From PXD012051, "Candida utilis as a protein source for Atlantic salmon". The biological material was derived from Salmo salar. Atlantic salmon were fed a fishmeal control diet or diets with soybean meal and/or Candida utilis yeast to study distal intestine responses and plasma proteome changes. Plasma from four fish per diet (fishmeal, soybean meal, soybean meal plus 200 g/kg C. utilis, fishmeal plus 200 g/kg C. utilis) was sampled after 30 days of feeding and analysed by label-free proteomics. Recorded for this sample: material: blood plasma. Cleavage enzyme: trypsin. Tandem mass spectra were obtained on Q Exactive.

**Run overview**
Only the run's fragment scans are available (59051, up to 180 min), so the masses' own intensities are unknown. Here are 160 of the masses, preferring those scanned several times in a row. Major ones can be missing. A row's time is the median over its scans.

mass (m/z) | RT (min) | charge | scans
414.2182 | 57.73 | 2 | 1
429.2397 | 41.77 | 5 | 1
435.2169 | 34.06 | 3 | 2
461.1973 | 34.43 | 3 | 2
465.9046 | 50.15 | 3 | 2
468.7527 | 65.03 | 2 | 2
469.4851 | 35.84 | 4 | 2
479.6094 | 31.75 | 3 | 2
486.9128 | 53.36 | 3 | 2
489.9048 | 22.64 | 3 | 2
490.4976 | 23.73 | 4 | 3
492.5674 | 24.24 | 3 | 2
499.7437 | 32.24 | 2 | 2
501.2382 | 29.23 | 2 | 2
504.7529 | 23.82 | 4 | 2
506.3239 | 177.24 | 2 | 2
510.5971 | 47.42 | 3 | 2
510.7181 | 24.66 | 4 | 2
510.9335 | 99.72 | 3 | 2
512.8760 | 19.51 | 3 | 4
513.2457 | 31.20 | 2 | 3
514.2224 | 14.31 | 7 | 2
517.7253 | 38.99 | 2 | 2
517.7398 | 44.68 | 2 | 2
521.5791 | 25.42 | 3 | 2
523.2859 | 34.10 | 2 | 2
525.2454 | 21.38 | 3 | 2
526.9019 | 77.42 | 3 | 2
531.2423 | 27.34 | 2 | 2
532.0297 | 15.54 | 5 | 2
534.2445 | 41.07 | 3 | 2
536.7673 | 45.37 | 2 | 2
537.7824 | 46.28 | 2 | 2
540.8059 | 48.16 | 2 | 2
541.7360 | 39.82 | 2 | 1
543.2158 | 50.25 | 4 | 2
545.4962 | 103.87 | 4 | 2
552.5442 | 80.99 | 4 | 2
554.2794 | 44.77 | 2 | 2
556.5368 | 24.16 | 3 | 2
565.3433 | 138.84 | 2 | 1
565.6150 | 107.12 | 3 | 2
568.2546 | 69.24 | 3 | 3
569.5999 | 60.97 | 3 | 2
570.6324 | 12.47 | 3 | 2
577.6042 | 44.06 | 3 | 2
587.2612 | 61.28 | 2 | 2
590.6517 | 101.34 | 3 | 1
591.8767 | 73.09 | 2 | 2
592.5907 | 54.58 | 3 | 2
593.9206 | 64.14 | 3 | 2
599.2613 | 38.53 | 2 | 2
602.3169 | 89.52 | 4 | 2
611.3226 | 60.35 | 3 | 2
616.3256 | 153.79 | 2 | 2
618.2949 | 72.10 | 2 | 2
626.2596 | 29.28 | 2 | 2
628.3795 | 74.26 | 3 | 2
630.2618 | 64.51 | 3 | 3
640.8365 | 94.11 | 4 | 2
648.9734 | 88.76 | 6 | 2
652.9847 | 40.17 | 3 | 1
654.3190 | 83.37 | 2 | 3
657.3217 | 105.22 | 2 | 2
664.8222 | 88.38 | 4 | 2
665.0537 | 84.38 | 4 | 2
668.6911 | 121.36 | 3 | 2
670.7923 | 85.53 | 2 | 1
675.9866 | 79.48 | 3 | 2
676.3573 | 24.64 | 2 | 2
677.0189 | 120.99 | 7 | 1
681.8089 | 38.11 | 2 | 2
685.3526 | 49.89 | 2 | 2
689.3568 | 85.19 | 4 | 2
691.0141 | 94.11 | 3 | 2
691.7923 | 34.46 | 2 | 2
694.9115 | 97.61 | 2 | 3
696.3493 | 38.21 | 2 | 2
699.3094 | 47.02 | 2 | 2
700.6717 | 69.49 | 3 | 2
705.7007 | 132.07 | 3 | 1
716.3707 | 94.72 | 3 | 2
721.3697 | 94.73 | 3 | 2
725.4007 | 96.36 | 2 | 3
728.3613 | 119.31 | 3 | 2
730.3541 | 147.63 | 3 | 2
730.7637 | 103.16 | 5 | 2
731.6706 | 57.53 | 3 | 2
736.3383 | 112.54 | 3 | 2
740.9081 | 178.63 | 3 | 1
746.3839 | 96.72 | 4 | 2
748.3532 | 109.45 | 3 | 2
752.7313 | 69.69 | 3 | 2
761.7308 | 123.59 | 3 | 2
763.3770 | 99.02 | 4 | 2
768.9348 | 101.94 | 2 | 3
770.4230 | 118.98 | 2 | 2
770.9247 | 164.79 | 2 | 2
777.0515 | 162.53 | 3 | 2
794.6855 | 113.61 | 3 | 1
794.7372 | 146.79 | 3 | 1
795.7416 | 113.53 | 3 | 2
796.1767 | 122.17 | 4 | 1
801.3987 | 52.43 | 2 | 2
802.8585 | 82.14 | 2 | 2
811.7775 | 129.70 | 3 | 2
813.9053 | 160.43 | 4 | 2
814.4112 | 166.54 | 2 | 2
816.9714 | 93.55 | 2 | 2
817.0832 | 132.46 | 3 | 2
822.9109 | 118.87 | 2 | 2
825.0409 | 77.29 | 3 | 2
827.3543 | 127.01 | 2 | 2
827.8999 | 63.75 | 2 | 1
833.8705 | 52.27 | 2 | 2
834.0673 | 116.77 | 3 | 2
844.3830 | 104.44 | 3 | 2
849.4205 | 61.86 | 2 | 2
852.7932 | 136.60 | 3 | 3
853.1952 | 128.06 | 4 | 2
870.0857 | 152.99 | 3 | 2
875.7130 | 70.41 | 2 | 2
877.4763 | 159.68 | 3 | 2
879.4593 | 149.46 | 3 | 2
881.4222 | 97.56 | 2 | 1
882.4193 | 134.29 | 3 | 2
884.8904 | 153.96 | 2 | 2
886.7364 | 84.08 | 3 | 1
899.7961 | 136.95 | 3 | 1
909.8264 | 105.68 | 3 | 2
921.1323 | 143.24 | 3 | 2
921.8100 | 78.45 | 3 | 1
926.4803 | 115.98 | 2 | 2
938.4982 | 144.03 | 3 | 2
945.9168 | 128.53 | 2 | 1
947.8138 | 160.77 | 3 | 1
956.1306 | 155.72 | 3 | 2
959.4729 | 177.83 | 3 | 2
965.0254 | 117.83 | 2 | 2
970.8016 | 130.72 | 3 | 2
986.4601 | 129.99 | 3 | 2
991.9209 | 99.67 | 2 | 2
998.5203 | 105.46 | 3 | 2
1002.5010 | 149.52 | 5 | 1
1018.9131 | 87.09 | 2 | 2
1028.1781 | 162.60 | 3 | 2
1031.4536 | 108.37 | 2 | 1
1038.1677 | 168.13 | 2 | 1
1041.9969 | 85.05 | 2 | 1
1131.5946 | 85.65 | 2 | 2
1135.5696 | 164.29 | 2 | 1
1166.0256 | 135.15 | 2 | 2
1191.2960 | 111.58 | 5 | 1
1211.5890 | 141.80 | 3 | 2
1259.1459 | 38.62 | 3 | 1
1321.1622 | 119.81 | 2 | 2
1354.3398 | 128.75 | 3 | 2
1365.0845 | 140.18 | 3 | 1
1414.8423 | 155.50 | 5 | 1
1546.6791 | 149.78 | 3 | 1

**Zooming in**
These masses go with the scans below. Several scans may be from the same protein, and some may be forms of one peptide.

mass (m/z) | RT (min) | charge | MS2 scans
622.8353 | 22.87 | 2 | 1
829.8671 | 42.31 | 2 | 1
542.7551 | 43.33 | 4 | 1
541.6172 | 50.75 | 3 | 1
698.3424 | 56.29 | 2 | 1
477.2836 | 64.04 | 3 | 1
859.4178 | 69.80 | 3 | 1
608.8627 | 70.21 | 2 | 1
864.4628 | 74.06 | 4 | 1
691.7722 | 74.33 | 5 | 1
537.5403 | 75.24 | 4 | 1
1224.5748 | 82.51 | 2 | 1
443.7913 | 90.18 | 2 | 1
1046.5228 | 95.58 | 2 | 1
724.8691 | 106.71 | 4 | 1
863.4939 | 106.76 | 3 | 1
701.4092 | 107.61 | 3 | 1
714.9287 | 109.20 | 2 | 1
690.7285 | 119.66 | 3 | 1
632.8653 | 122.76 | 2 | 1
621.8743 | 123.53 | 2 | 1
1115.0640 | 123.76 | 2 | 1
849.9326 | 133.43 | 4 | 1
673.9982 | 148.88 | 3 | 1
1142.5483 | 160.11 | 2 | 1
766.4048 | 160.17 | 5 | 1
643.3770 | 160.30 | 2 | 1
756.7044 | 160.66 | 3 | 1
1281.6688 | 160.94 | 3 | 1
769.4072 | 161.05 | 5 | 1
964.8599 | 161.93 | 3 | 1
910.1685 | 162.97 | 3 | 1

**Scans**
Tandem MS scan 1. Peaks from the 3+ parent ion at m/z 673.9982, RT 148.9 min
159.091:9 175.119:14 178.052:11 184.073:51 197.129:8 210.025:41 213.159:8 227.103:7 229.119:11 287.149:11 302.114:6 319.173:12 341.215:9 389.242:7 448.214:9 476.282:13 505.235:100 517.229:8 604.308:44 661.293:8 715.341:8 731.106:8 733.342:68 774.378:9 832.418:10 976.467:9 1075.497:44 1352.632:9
Interpreted peaks: 159.091 = Imm-W; 175.119 = y1; 213.159 = int LV; 227.103 = int PE; 229.119 = int DL; 302.114 = int WD; 319.173 = y3; 448.214 = y4; 505.235 = y5; 604.308 = y6; 661.293 = b5; 715.341 = y7-H2O; 733.342 = y7; 774.378 = b6; 832.418 = y8; 1075.497 = b8
Putative IDs:
  FPETWIWDLVEVGESGR, very high, 99%

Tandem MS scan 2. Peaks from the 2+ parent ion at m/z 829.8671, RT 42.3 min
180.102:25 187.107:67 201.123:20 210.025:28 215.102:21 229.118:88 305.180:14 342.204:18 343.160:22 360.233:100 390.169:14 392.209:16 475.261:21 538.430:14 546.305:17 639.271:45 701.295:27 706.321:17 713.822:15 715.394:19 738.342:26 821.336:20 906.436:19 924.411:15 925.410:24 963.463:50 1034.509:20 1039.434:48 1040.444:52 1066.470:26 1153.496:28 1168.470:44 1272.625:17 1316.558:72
Interpreted peaks: 187.107 = a2; 215.102 = b2; 343.160 = b3; 360.233 = y3; 475.261 = y4; 546.305 = y5; 706.321 = y6; 713.822 = y12-H2O^2; 821.336 = p-NH3^2; 1066.470 = y9; 1153.496 = y10; 1316.558 = y11
Putative IDs:
  DVQYSSC(cam)LC(cam)AN(deam)GRK, very high, 98%

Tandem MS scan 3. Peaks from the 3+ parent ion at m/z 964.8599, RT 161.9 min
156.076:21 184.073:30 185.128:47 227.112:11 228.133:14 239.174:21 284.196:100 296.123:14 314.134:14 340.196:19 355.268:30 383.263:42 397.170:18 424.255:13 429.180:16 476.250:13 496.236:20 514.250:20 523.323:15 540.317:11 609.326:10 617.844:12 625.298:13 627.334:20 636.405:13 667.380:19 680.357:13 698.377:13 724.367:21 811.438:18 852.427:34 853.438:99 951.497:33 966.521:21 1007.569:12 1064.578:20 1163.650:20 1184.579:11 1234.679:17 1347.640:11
Interpreted peaks: 156.076 = y1; 185.128 = b2; 227.112 = y2; 228.133 = int VQ; 284.196 = b3; 296.123 = int PSE-H2O; 314.134 = int PSE; 340.196 = y3; 355.268 = a4; 383.263 = b4; 424.255 = int PVVQ; 429.180 = int PEMA; 514.250 = int PSETV; 523.323 = int PVVQV; 540.317 = y5; 625.298 = int PEMAPV; 627.334 = int PSETVI; 636.405 = int PVVQVL; 811.438 = b8; 853.438 = y8; 966.521 = y9; 1184.579 = y11; 1234.679 = b12; 1347.640 = y12
Putative IDs:
  LAVVPEMAPVVQVLVYSMLPSETVIAH, very high, 98%

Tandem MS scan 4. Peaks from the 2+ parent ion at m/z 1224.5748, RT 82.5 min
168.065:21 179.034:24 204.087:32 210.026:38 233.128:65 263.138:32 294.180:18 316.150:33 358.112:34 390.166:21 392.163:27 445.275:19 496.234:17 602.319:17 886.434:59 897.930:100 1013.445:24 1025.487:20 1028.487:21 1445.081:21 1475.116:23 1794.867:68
Interpreted peaks: 263.138 = b2; 294.180 = y2; 390.166 = int EPY; 392.163 = int MPY; 897.930 = y15^2; 1025.487 = y8; 1794.867 = y15
Putative IDs:
  YVMPYPGQTEEKNEPYEVFK, low, 60%
  other, low, 40%

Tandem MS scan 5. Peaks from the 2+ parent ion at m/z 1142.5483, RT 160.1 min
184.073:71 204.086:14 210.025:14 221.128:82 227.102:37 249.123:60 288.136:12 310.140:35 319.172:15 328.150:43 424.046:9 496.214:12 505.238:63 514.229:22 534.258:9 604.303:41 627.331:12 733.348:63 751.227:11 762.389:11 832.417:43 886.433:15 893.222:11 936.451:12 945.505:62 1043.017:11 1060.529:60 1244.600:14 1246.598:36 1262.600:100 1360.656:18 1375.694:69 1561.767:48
Relative to scan 1, this peptide measures about 264.11 Da heavier. Shared peaks include scan 1's y3, y5, y6, y7 and y8.
Interpreted peaks: 221.128 = a2; 227.102 = int PE; 249.123 = b2; 288.136 = int TW; 310.140 = int PET-H2O; 319.172 = y3; 328.150 = int PET; 505.238 = y5; 514.229 = int PETW; 604.303 = y6; 733.348 = y7; 832.417 = y8; 936.451 = y16-NH3^2; 945.505 = y9; 1060.529 = y10; 1244.600 = y11-H2O; 1262.600 = y11; 1375.694 = y12; 1561.767 = y13
Putative IDs:
  TFFPETWIW(ox)DLVEVGESGR, moderate, 75%
  other, very low, 25%

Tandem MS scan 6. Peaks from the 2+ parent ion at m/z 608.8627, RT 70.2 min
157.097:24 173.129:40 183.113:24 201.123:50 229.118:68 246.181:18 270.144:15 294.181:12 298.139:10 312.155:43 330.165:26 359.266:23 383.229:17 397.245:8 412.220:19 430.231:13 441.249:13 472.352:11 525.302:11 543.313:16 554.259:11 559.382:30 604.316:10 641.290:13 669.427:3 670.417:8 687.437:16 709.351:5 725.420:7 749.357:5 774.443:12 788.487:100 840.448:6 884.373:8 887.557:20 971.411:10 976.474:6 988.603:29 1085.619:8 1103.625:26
Interpreted peaks: 201.123 = a2; 229.118 = b2; 246.181 = y2; 312.155 = b3-H2O; 330.165 = b3; 359.266 = y3; 430.231 = int TVTQ; 472.352 = y4; 543.313 = y10-H2O^2; 559.382 = y5; 669.427 = y6-H2O; 670.417 = y6-NH3; 687.437 = y6; 788.487 = y7; 840.448 = b8-H2O; 887.557 = y8; 988.603 = y9; 1085.619 = y10-H2O; 1103.625 = y10
Putative IDs:
  IDTVTQSLLVK, very high, 99%

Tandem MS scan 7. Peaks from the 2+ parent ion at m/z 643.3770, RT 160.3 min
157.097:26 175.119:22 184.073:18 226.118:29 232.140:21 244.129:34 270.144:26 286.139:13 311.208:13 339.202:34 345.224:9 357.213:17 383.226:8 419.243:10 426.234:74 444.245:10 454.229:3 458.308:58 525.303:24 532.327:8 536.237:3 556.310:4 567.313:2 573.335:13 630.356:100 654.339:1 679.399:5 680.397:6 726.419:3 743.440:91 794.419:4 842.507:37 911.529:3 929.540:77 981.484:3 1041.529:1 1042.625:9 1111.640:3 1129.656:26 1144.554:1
Interpreted peaks: 157.097 = b1; 175.119 = y1; 226.118 = b2-H2O; 232.140 = y2; 244.129 = b2; 286.139 = int LGD; 339.202 = b3-H2O; 345.224 = y3; 357.213 = b3; 426.234 = b4-H2O; 444.245 = b4; 458.308 = y4; 525.303 = b5-H2O; 556.310 = y5-NH3; 573.335 = y5; 630.356 = y6; 726.419 = y7-NH3; 743.440 = y7; 842.507 = y8; 911.529 = y9-H2O; 929.540 = y9; 1042.625 = y10; 1111.640 = b11; 1129.656 = y11
Putative IDs:
  (carb)-ISLSVLGDILGR, high, 90%

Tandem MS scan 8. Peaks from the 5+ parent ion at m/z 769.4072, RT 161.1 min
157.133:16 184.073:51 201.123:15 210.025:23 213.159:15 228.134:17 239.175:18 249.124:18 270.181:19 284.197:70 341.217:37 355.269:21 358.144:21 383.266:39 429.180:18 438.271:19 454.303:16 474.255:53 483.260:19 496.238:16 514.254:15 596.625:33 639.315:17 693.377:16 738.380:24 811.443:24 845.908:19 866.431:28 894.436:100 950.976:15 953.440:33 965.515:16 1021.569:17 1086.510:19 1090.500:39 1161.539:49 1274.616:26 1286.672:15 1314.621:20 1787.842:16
Against scan 3, the neutral mass is about 950.44 Da heavier. Shared peaks include that scan's b3, b4 and b8.
Interpreted peaks: 157.133 = a2; 201.123 = int TV; 213.159 = int VL; 228.134 = int VQ; 270.181 = int AVV; 284.197 = b3; 341.217 = int QVL; 355.269 = a4; 358.144 = int PEM; 383.266 = b4; 429.180 = int PEMA; 474.255 = y4; 514.254 = int PSETV; 596.625 = y16^3; 811.443 = b8; 845.908 = y15^2; 894.436 = y16^2; 950.976 = y17^2; 953.440 = y8; 1090.500 = y9; 1161.539 = y10; 1274.616 = y11
Putative IDs:
  LAVVPEMAPVVQVLVYSM(ox)LPSETVIAHSMNFPTEK, moderate, 80%
  LAVVPEM(ox)APVVQVLVYSMLPSETVIAHSMNFPTEK, very low, 10%
Positional isomers that this scan does not fully resolve.

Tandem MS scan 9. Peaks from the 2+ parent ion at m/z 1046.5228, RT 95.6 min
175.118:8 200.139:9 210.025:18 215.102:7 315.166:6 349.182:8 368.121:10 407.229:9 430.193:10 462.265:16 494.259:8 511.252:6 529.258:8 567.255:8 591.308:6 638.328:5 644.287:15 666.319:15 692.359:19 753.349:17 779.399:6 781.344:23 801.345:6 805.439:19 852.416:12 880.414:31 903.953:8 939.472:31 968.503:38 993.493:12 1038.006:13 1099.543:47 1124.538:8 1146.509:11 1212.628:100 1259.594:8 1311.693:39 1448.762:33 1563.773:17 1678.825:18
Interpreted peaks: 175.118 = y1; 200.139 = int AK; 215.102 = b2; 315.166 = int DAK; 349.182 = y3; 368.121 = int DDH; 430.193 = int DAKD; 462.265 = y4; 511.252 = b5-H2O; 529.258 = b5; 591.308 = y5; 644.287 = b6; 692.359 = y6; 753.349 = a7; 781.344 = b7; 805.439 = y7; 852.416 = a8; 880.414 = b8; 903.953 = y15^2; 939.472 = y16^2; 968.503 = y8; 993.493 = b9; 1038.006 = p-NH3^2; 1099.543 = y9; 1124.538 = b10; 1212.628 = y10; 1311.693 = y11; 1448.762 = y12; 1563.773 = y13
Putative IDs:
  VDAKDDHVLMYLTELSSR, very high, 99%

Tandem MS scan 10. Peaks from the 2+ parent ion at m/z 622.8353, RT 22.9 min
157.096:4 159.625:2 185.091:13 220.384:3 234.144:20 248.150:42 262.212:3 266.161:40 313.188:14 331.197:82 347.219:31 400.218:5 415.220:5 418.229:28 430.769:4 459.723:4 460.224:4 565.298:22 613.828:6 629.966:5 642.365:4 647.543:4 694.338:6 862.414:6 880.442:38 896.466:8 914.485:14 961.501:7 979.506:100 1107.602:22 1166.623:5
Interpreted peaks: 157.096 = int SP-CO; 185.091 = int SP; 234.144 = y2; 248.150 = b2-H2O; 266.161 = b2; 313.188 = y3-H2O; 331.197 = y3; 347.219 = b3-H2O; 400.218 = y4-H2O; 415.220 = int VSVE; 418.229 = y4; 565.298 = y5; 613.828 = p-H2O^2; 694.338 = y6; 880.442 = y8; 896.466 = b8-H2O; 961.501 = y9-H2O; 979.506 = y9; 1107.602 = y10
Putative IDs:
  HKVSVEFSPSK, very high, 99%

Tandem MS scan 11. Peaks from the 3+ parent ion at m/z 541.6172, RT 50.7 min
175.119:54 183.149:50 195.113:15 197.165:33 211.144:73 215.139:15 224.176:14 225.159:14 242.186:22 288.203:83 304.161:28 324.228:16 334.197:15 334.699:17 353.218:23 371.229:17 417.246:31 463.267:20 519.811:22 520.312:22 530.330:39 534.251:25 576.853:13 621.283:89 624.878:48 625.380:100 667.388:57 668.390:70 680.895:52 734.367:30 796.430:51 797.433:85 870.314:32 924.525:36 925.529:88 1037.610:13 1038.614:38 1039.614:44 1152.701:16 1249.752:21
Interpreted peaks: 175.119 = y1; 211.144 = b2-NH3; 304.161 = y2; 534.251 = y4; 621.283 = y5; 734.367 = y6
Putative IDs:
  VKVQGETFLSTEER, high, 90%

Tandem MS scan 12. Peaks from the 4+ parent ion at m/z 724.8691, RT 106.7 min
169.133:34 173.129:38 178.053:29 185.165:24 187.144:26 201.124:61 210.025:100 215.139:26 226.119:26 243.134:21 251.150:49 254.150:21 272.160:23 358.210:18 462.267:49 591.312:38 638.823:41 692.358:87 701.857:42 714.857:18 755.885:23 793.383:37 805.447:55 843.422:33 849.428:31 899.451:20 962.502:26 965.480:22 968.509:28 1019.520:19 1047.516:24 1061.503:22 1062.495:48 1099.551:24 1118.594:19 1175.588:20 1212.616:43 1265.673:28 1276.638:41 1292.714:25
Against scan 9, this peptide measures about 804.42 Da heavier. The peaks in common include scan 9's y4, y5, y6, y7, y8, y9 and y10. Shifted by that mass: scan 9's b2 to 1019.520 (b9 here).
Interpreted peaks: 462.267 = y4; 591.312 = y5; 692.358 = y6; 793.383 = b14^2; 805.447 = y7; 899.451 = b16^2; 968.509 = y8; 1019.520 = b9; 1099.551 = y9; 1212.616 = y10
Putative IDs:
  SSLFVDRVDAKDDHVLMYLTELSSR, high, 90%

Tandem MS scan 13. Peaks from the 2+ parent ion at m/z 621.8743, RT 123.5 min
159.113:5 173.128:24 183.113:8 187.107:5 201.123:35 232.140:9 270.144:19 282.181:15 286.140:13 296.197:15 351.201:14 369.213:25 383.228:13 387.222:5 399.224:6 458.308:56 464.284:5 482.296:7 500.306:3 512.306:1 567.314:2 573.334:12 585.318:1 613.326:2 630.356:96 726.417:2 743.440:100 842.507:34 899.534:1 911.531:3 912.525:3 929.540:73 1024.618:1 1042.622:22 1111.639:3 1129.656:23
Against scan 7, this peptide measures about 43.01 Da lighter. The peaks in common include that scan's y4, y5, y6, y7, y8, y9, y10 and y11. Shifted by that mass: that scan's b2 to 201.123.
Interpreted peaks: 159.113 = int SV-CO; 173.128 = a2; 183.113 = b2-H2O; 187.107 = int SV; 201.123 = b2; 232.140 = y2; 286.140 = int LGD; 296.197 = b3-H2O; 383.228 = b4-H2O; 387.222 = int SLSV; 399.224 = int LGDI; 458.308 = y4; 482.296 = b5-H2O; 500.306 = b5; 573.334 = y5; 613.326 = y6-NH3; 630.356 = y6; 726.417 = y7-NH3; 743.440 = y7; 842.507 = y8; 911.531 = y9-H2O; 929.540 = y9; 1024.618 = y10-H2O; 1042.622 = y10; 1111.639 = y11-H2O; 1129.656 = y11
Putative IDs:
  ISLSVLGDILGR, very high, 99%

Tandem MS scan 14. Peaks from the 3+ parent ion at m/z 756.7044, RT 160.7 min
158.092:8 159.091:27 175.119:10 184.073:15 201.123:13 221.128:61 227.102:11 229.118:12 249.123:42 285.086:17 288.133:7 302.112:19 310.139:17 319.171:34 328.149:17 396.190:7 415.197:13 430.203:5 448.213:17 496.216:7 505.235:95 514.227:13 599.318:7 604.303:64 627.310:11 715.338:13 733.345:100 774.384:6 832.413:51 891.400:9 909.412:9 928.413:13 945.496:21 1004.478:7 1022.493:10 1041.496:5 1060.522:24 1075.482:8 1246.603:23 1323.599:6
Relative to scan 1, this peptide measures about 248.12 Da heavier. Shared peaks include that scan's y1, y3, y4, y5, y6, y7 and y8. Moved by the same mass: scan 1's b5 to 909.412 (b7 here), b6 to 1022.493 (b8 here), b8 to 1323.599 (b10 here).
Interpreted peaks: 158.092 = y1-NH3; 159.091 = Imm-W; 175.119 = y1; 201.123 = int DL-CO; 221.128 = a2; 227.102 = int PE; 229.118 = int DL; 249.123 = b2; 288.133 = int TW; 302.112 = int WD; 310.139 = int PET-H2O; 319.171 = y3; 328.149 = int PET; 396.190 = b3; 415.197 = int IWD; 430.203 = y4-H2O; 448.213 = y4; 505.235 = y5; 514.227 = int PETW; 604.303 = y6; 627.310 = int PETWI; 715.338 = y7-H2O; 733.345 = y7; 832.413 = y8; 891.400 = b7-H2O; 909.412 = b7; 945.496 = y9; 1004.478 = b8-H2O; 1022.493 = b8; 1060.522 = y10; 1246.603 = y11; 1323.599 = b10
Putative IDs:
  TFFPETWIWDLVEVGESGR, very high, 99%

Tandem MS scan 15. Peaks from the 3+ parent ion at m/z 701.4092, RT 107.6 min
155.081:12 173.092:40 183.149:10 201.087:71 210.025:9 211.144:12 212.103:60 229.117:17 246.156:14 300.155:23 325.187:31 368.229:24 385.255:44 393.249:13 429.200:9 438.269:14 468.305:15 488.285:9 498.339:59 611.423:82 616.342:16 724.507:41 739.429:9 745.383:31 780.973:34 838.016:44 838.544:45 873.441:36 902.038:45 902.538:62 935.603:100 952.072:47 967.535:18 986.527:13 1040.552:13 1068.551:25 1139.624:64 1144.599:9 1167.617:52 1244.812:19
Interpreted peaks: 173.092 = a2; 183.149 = int PL-CO; 201.087 = b2; 211.144 = int PL; 212.103 = int PN; 229.117 = int EV; 300.155 = b3; 325.187 = int PNI; 368.229 = y3-NH3; 385.255 = y3; 429.200 = b4; 438.269 = int PNII; 468.305 = y8^2; 498.339 = y4; 611.423 = y5; 724.507 = y6; 780.973 = y13^2; 838.544 = y7; 902.038 = y15^2; 902.538 = y15^2 13C; 935.603 = y8; 1040.552 = a9; 1068.551 = b9; 1139.624 = a10; 1167.617 = b10; 1244.812 = y11
Putative IDs:
  AEVELC(cam)RPLVPNIIIPIR, very high, 99%

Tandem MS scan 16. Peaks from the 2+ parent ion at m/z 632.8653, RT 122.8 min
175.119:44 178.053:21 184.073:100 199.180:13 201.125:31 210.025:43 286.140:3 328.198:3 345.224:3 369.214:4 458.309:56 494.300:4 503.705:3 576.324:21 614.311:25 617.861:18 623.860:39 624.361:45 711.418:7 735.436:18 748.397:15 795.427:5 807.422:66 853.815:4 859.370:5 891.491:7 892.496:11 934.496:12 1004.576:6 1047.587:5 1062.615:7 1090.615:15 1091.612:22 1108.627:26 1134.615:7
Interpreted peaks: -
Putative IDs: no confident match

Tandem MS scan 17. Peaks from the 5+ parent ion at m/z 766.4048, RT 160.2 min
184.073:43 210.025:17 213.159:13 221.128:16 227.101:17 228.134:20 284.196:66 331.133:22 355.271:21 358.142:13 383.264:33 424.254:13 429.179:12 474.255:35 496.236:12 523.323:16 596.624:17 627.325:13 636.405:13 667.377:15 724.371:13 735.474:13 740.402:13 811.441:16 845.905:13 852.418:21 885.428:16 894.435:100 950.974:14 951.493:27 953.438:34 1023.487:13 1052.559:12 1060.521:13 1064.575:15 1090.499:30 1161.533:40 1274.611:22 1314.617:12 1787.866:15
Interpreted peaks: 213.159 = int VL; 227.101 = int PE; 228.134 = int VQ; 284.196 = b3; 355.271 = a4; 358.142 = int PEM; 383.264 = b4; 424.254 = int PVVQ; 429.179 = int PEMA; 474.255 = y4; 523.323 = int PVVQV; 596.624 = y16^3; 636.405 = int PVVQVL; 740.402 = b7; 811.441 = b8; 845.905 = y15^2; 885.428 = y16-H2O^2; 894.435 = y16^2; 950.974 = y17^2; 953.438 = y8; 1090.499 = y9; 1161.533 = y10; 1274.611 = y11; 1787.866 = y16
Putative IDs:
  LAVVPEMAPVVQVLVYSMLPSETVIAHSMNFPTEK as its M+1 isotope, high, 90%

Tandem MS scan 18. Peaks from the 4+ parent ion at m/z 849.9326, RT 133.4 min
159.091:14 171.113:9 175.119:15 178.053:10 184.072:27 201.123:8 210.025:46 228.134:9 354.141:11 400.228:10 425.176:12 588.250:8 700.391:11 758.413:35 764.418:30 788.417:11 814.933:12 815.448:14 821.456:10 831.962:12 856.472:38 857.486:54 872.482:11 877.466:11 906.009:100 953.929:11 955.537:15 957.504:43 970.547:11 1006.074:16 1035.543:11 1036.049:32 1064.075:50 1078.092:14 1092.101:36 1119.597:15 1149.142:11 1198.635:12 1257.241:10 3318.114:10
Interpreted peaks: 175.119 = y1; 354.141 = b3-NH3; 425.176 = b4-NH3; 588.250 = b5-NH3; 700.391 = y12^2; 764.418 = y13^2; 856.472 = y15^2; 906.009 = y16^2; 955.537 = y17^2; 1006.074 = y18^2; 1198.635 = y10-NH3
Putative IDs:
  QQNAYGGFSSTQDTVVALQALALYSTRVYSR as its M+2 isotope, low, 55%
  other, low, 45%

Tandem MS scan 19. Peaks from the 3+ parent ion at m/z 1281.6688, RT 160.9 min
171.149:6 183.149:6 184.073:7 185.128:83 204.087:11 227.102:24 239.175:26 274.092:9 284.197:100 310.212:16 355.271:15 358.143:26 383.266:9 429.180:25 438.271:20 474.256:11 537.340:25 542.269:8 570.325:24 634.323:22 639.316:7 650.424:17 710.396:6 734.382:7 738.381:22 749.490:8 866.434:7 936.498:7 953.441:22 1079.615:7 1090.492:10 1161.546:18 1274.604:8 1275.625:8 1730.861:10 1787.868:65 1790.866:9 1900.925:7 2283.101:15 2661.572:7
Relative to scan 3, the neutral mass is about 950.43 Da heavier. Shared peaks include that scan's b2, b3 and b4.
Interpreted peaks: 185.128 = b2; 227.102 = int PE; 284.197 = b3; 355.271 = a4; 383.266 = b4; 474.256 = y4; 738.381 = b7-H2O; 953.441 = y8; 1090.492 = y9; 1161.546 = y10; 1274.604 = y11; 1730.861 = y31^2; 1787.868 = y16; 1900.925 = y17
Putative IDs:
  LAVVPEM(ox)APVVQVLVYSMLPSETVIAHSMNFPTEK, moderate, 70%
  LAVVPEMAPVVQVLVYSM(ox)LPSETVIAHSMNFPTEK, very low, 15%
Positional isomers that this scan does not fully resolve.

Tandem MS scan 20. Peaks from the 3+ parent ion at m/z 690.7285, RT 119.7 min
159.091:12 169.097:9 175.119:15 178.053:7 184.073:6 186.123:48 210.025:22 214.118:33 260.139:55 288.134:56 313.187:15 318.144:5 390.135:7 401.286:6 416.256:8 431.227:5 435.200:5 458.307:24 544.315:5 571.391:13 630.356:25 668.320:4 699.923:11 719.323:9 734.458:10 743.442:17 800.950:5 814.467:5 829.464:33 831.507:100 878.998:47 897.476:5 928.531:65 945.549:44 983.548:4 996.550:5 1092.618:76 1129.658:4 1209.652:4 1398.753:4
Interpreted peaks: 175.119 = y1; 186.123 = a2; 214.118 = b2; 313.187 = b3; 458.307 = y4; 630.356 = y6; 699.923 = y13^2; 743.442 = y7; 800.950 = y15^2; 829.464 = y16^2; 878.998 = y17^2; 928.531 = y18^2; 1129.658 = y11; 1209.652 = b12-H2O
Putative IDs:
  NVVVGSDRISLSVLGDILGR as its M+1 isotope, very high, 99%

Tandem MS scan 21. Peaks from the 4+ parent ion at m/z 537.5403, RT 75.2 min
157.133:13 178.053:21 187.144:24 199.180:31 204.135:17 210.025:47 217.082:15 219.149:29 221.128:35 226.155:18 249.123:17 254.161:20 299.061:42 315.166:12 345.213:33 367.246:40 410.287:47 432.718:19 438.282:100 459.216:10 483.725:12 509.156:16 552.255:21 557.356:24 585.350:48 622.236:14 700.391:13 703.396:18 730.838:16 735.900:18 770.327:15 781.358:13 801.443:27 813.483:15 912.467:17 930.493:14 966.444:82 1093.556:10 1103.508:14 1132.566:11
Interpreted peaks: 187.144 = a2; 204.135 = y2; 315.166 = y3-H2O; 703.396 = y7; 735.900 = y13^2; 1132.566 = y10
Putative IDs:
  LTFVDTPKIYEHGSIIEGK, low, 60%
  other, low, 40%

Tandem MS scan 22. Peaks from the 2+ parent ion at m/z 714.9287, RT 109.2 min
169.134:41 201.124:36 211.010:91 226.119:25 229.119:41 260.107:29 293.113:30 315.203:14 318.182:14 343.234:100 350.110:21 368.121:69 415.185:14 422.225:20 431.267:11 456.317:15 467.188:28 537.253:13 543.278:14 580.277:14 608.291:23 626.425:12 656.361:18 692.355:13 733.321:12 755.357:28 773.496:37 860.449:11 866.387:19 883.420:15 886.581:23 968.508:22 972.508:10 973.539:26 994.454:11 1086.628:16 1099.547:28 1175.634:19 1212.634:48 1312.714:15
Interpreted peaks: 201.124 = a2; 229.119 = b2; 318.182 = int IFG; 343.234 = y3; 415.185 = b4; 431.267 = int IFGL; 456.317 = y4; 543.278 = b5; 626.425 = y6; 656.361 = b6; 773.496 = y7; 860.449 = b8; 886.581 = y8; 973.539 = b9; 1086.628 = b10
Putative IDs:
  LDADKIFGLLPVK, very high, 99%

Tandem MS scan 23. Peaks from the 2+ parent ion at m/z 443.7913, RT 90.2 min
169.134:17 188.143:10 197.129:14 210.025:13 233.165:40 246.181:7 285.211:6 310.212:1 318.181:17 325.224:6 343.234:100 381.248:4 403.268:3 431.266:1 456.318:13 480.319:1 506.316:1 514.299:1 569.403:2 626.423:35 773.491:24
Relative to scan 22, this peptide measures about 542.27 Da lighter. Recurring here: scan 22's y3, y4, y6 and y7. Shifted by that mass: that scan's b8 to 318.181 (b3 here), b9 to 431.266 (b4 here).
Interpreted peaks: 169.134 = int PV-CO; 197.129 = int PV; 233.165 = a2; 246.181 = y2; 310.212 = int LPV; 318.181 = b3; 325.224 = y3-H2O; 343.234 = y3; 381.248 = int GLLP; 403.268 = a4; 431.266 = b4; 456.318 = y4; 569.403 = y5; 626.423 = y6; 773.491 = y7
Putative IDs:
  IFGLLPVK, very high, 99%

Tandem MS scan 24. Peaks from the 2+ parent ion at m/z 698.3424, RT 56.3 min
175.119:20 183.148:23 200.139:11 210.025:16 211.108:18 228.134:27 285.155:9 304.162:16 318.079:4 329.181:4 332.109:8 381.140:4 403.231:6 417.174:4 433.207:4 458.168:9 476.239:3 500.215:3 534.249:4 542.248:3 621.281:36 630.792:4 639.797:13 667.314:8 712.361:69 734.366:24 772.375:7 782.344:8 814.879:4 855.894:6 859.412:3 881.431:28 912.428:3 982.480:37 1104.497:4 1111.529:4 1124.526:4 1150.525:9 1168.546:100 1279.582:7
Against scan 11, the neutral mass is about 227.16 Da lighter. Recurring here: scan 11's y1, y2, y4, y5 and y6.
Interpreted peaks: 175.119 = y1; 200.139 = a2; 211.108 = b2-NH3; 228.134 = b2; 285.155 = b3; 304.162 = y2; 433.207 = y3; 534.249 = y4; 621.281 = y5; 639.797 = y11-H2O^2; 734.366 = y6; 881.431 = y7; 982.480 = y8; 1111.529 = y9; 1150.525 = y10-H2O; 1168.546 = y10; 1279.582 = y11-NH3
Putative IDs:
  VQGETFLSTEER, very high, 99%

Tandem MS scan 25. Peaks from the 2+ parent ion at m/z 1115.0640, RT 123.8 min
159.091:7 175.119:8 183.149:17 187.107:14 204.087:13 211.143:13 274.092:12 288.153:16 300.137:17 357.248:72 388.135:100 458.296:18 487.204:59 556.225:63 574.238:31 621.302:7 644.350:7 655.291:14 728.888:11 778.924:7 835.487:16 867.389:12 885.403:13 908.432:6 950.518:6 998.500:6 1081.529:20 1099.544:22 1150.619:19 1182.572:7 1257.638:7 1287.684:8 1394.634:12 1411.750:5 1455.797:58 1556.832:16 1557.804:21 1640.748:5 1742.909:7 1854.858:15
Interpreted peaks: 183.149 = int PL-CO; 187.107 = int VS; 211.143 = int PL; 288.153 = int SVT; 357.248 = y3; 388.135 = b3; 458.296 = y4; 487.204 = b4; 556.225 = b5-H2O; 574.238 = b5; 621.302 = int PAHSLD; 644.350 = y11^2; 655.291 = b6-H2O; 778.924 = y14^2; 835.487 = y7; 950.518 = y8; 1150.619 = y10; 1287.684 = y11; 1394.634 = b13; 1455.797 = y13; 1556.832 = y14; 1640.748 = b15-H2O; 1742.909 = y16; 1854.858 = b17-H2O
Putative IDs:
  C(pyrocam)IMVSVTPAHSLDYTLTPLK, moderate, 70%
  other, very low, 30%

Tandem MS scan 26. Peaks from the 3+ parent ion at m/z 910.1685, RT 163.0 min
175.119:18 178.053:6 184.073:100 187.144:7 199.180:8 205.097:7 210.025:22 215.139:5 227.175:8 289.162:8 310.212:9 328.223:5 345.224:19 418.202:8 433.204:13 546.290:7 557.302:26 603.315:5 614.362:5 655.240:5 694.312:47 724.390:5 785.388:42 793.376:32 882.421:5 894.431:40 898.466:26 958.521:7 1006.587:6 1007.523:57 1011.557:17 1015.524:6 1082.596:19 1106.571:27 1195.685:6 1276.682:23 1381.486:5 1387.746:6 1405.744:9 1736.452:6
Interpreted peaks: 175.119 = y1; 187.144 = int LT-CO; 199.180 = int LL-CO; 205.097 = b2; 215.139 = int LT; 227.175 = int LL; 289.162 = y2; 418.202 = y3; 433.204 = b4; 546.290 = b5; 694.312 = y5; 793.376 = y6; 894.431 = y7; 958.521 = y17^2; 1007.523 = y8; 1106.571 = y9; 1276.682 = y11; 1387.746 = y12-NH3
Putative IDs:
  GFVELLGPPLTSLQGLVLTVFEENR, very high, 99%

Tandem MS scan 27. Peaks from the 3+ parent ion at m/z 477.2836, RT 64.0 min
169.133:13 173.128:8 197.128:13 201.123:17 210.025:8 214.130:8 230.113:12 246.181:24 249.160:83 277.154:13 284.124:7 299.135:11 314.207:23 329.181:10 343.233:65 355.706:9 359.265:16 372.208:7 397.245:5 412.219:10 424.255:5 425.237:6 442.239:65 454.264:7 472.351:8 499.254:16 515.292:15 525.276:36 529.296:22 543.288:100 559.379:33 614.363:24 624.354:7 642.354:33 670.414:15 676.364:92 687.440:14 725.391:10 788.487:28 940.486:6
Compared with scan 6, this peptide measures about 213.12 Da heavier. The peaks in common include scan 6's y2, y3, y4, y5, y6 and y7. Moved by the same mass: scan 6's b2 to 442.239 (b4 here), b3 to 543.288 (b5 here).
Interpreted peaks: 173.128 = int TV-CO; 201.123 = int TV; 214.130 = b2; 230.113 = int TQ; 246.181 = y2; 314.207 = int SLL; 329.181 = int VTQ; 359.265 = y3; 372.208 = b7^2; 442.239 = b4; 472.351 = y4; 515.292 = a5; 525.276 = b5-H2O; 543.288 = b5; 559.379 = y5; 614.363 = a6; 642.354 = b6; 670.414 = y6-NH3; 687.440 = y6; 725.391 = b7-H2O; 788.487 = y7; 940.486 = b9-H2O
Putative IDs:
  GRIDTVTQSLLVK, very high, 99%

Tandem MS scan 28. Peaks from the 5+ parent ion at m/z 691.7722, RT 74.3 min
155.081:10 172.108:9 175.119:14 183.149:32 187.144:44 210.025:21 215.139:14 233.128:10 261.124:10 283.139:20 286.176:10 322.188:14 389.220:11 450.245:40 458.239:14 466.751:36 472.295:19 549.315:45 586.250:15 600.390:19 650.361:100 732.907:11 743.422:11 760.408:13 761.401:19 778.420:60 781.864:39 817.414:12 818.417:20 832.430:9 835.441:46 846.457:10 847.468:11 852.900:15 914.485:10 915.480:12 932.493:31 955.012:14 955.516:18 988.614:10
Interpreted peaks: 155.081 = int PG; 175.119 = y1; 233.128 = int PY-CO; 261.124 = int PY; 283.139 = int PGQ; 322.188 = y2; 389.220 = int KPY; 450.245 = y3; 458.239 = y8-NH3^2; 466.751 = y8^2; 472.295 = b4; 549.315 = y4; 600.390 = b5; 650.361 = y5; 732.907 = b12^2; 760.408 = y6-H2O; 778.420 = y6; 818.417 = y7-NH3; 835.441 = y7; 914.485 = y8-H2O; 932.493 = y8
Putative IDs:
  KVMIKPYKPMTFVQTDKPIYNPGQTVQFR, high, 90%

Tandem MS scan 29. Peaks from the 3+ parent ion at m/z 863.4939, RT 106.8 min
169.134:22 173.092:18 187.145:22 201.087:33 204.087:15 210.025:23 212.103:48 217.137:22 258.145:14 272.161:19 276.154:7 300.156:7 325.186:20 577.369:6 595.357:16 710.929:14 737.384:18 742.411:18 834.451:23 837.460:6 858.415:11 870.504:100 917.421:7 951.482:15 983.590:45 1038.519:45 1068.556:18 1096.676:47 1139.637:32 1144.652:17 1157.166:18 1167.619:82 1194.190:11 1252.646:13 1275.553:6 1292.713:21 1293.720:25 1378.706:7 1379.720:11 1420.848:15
Interpreted peaks: 173.092 = a2; 201.087 = b2; 212.103 = int PN; 258.145 = y2-H2O; 272.161 = a3; 276.154 = y2; 300.156 = b3; 325.186 = int PNI; 595.357 = int PIRID; 710.929 = y12^2; 737.384 = b13-H2O^2; 858.415 = b7; 870.504 = y7; 983.590 = y8; 1068.556 = b9; 1096.676 = y9; 1144.652 = y19^2; 1167.619 = b10; 1194.190 = y20^2; 1378.706 = b12; 1379.720 = b12 13C; 1420.848 = y12
Putative IDs:
  AEVELC(cam)RPLVPNIIIPIRIDEK as its M+1 isotope, high, 90%

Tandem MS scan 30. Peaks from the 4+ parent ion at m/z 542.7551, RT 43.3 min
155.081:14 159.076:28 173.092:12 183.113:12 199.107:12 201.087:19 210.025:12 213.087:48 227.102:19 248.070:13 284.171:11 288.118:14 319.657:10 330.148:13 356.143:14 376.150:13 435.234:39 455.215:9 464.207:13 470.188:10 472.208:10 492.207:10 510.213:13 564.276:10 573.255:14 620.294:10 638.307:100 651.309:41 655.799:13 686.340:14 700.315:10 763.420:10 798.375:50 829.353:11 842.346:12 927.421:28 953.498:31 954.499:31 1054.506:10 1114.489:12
Interpreted peaks: 284.171 = y2; 319.657 = y5^2; 638.307 = y5; 1054.506 = b9; 1114.489 = y9
Putative IDs:
  IDEKNPEEVPDYTPPC(cam)HK, low, 60%
  other, low, 40%

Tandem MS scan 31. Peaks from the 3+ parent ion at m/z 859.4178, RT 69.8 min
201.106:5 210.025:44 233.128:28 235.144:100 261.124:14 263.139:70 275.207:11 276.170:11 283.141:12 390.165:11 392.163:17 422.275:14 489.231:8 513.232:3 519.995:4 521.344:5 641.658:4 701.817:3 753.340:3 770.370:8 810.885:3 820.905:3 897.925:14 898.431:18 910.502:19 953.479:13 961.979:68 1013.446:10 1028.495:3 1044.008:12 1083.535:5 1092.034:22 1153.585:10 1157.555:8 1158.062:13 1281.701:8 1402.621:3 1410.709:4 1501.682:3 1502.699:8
Interpreted peaks: 233.128 = int PY-CO; 235.144 = a2; 261.124 = int PY; 263.139 = b2; 275.207 = y2; 276.170 = int FK; 283.141 = int PGQ; 390.165 = int EPY; 392.163 = int MPY; 422.275 = y3; 489.231 = int PYEV; 513.232 = int PGQTE; 521.344 = y4; 820.905 = y13^2; 910.502 = y7; 961.979 = y16^2; 1092.034 = y18^2; 1153.585 = y9; 1157.555 = y19^2; 1158.062 = y19^2 13C
Putative IDs:
  YVMPYPGQTEEKNEPYEVFKK, very high, 99%

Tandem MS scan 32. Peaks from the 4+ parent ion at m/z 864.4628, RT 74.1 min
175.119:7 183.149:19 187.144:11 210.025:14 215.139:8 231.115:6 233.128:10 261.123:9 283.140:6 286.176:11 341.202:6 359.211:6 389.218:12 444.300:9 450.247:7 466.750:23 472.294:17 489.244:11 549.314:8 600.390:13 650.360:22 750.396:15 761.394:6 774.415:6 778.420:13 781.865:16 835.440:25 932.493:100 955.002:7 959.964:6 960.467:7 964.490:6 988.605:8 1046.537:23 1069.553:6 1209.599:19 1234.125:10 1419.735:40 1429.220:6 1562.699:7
The same neutral mass as scan 28, at another charge and at about the same time. Shared peaks include that scan's y1, y3, y4, y5, y6, y7, y8 and y8^2.
Interpreted peaks: 175.119 = y1; 231.115 = int VM; 233.128 = int PY-CO; 261.123 = int PY; 283.140 = int PGQ; 341.202 = b3-H2O; 359.211 = b3; 389.218 = int KPY; 444.300 = a4; 450.247 = y3; 466.750 = y8^2; 472.294 = b4; 549.314 = y4; 600.390 = b5; 650.360 = y5; 761.394 = y6-NH3; 774.415 = y13^2; 778.420 = y6; 835.440 = y7; 932.493 = y8; 988.605 = b8; 1046.537 = y9; 1069.553 = y18^2; 1209.599 = y10; 1234.125 = y21^2; 1419.735 = y12
Putative IDs:
  KVMIKPYKPMTFVQTDKPIYNPGQTVQFR, very high, 99%

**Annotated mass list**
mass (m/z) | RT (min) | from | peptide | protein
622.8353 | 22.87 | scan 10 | HKVSVEFSPSK | Alpha-2-macroglobulin (A0A1S3NRT6)
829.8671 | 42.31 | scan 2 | DVQYSSC(cam)LC(cam)AN(deam)GRK | Alpha-2-macroglobulin (A0A1S3NRT6)
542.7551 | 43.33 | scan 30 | IDEKNPEEVPDYTPPC(cam)HK (uncertain) | Alpha-2-macroglobulin (A0A1S3NRT6), if the peptide is right
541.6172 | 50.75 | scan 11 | VKVQGETFLSTEER | Alpha-2-macroglobulin (A0A1S3NRT6)
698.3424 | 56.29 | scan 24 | VQGETFLSTEER | Alpha-2-macroglobulin (A0A1S3NRT6)
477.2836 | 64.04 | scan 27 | GRIDTVTQSLLVK | Alpha-2-macroglobulin (A0A1S3NRT6)
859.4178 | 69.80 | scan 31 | YVMPYPGQTEEKNEPYEVFKK | Alpha-2-macroglobulin (A0A1S3NRT6)
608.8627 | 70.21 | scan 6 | IDTVTQSLLVK | Alpha-2-macroglobulin (A0A1S3NRT6)
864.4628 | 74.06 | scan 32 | KVMIKPYKPMTFVQTDKPIYNPGQTVQFR | Alpha-2-macroglobulin (A0A1S3NRT6)
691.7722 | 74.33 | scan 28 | KVMIKPYKPMTFVQTDKPIYNPGQTVQFR | Alpha-2-macroglobulin (A0A1S3NRT6)
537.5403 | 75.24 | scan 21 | LTFVDTPKIYEHGSIIEGK (uncertain) | Alpha-2-macroglobulin (A0A1S3NRT6), if the peptide is right
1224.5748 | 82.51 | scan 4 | YVMPYPGQTEEKNEPYEVFK (uncertain) | Alpha-2-macroglobulin (A0A1S3NRT6), if the peptide is right
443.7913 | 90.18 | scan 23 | IFGLLPVK | Alpha-2-macroglobulin (A0A1S3NRT6)
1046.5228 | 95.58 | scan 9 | VDAKDDHVLMYLTELSSR | Alpha-2-macroglobulin (A0A1S3NRT6)
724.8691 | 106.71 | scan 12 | SSLFVDRVDAKDDHVLMYLTELSSR | Alpha-2-macroglobulin (A0A1S3NRT6)
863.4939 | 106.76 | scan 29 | AEVELC(cam)RPLVPNIIIPIRIDEK as its M+1 isotope | Alpha-2-macroglobulin (A0A1S3NRT6)
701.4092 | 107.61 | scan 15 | AEVELC(cam)RPLVPNIIIPIR | Alpha-2-macroglobulin (A0A1S3NRT6)
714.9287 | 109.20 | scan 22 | LDADKIFGLLPVK | Alpha-2-macroglobulin (A0A1S3NRT6)
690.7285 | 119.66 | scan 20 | NVVVGSDRISLSVLGDILGR as its M+1 isotope | Alpha-2-macroglobulin (A0A1S3NRT6)
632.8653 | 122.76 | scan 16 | unassigned | -
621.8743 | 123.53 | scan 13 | ISLSVLGDILGR | Alpha-2-macroglobulin (A0A1S3NRT6)
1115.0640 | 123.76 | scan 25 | C(pyrocam)IMVSVTPAHSLDYTLTPLK (uncertain) | Alpha-2-macroglobulin (A0A1S3NRT6), if the peptide is right
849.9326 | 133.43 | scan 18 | QQNAYGGFSSTQDTVVALQALALYSTRVYSR as its M+2 isotope (uncertain) | Alpha-2-macroglobulin (A0A1S3NRT6), if the peptide is right
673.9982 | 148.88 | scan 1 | FPETWIWDLVEVGESGR | Alpha-2-macroglobulin (A0A1S3NRT6)
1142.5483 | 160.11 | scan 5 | TFFPETWIW(ox)DLVEVGESGR (uncertain) | Alpha-2-macroglobulin (A0A1S3NRT6), if the peptide is right
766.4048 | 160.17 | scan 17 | LAVVPEMAPVVQVLVYSMLPSETVIAHSMNFPTEK as its M+1 isotope | Alpha-2-macroglobulin (A0A1S3NRT6)
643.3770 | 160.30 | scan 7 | (carb)-ISLSVLGDILGR | Alpha-2-macroglobulin (A0A1S3NRT6)
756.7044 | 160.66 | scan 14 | TFFPETWIWDLVEVGESGR | Alpha-2-macroglobulin (A0A1S3NRT6)
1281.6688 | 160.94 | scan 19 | LAVVPEM(ox)APVVQVLVYSMLPSETVIAHSMNFPTEK (site uncertain) | Alpha-2-macroglobulin (A0A1S3NRT6)
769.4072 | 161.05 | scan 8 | LAVVPEMAPVVQVLVYSM(ox)LPSETVIAHSMNFPTEK (site uncertain) | Alpha-2-macroglobulin (A0A1S3NRT6)
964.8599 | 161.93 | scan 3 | LAVVPEMAPVVQVLVYSMLPSETVIAH | Alpha-2-macroglobulin (A0A1S3NRT6)
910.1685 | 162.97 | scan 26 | GFVELLGPPLTSLQGLVLTVFEENR | si:ch211-183d21.1

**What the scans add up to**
- Scans 1, 2, 3, 6, 7, 8, 9, 10, 11, 12, 13, 14, 15, 17, 19, 20, 22, 23, 24, 27, 28, 29, 31 and 32: 20 peptides of Alpha-2-macroglobulin (LOC106580921, A0A1S3NRT6). These scans cover residues 103-145, 261-282, 544-578, 582-592, 629-641, 664-684, 749-767, 856-869, 909-921, 953-972 and 1393-1417 of its 1461 residues. Scans 4, 5, 18, 21, 25 and 30 may belong here too.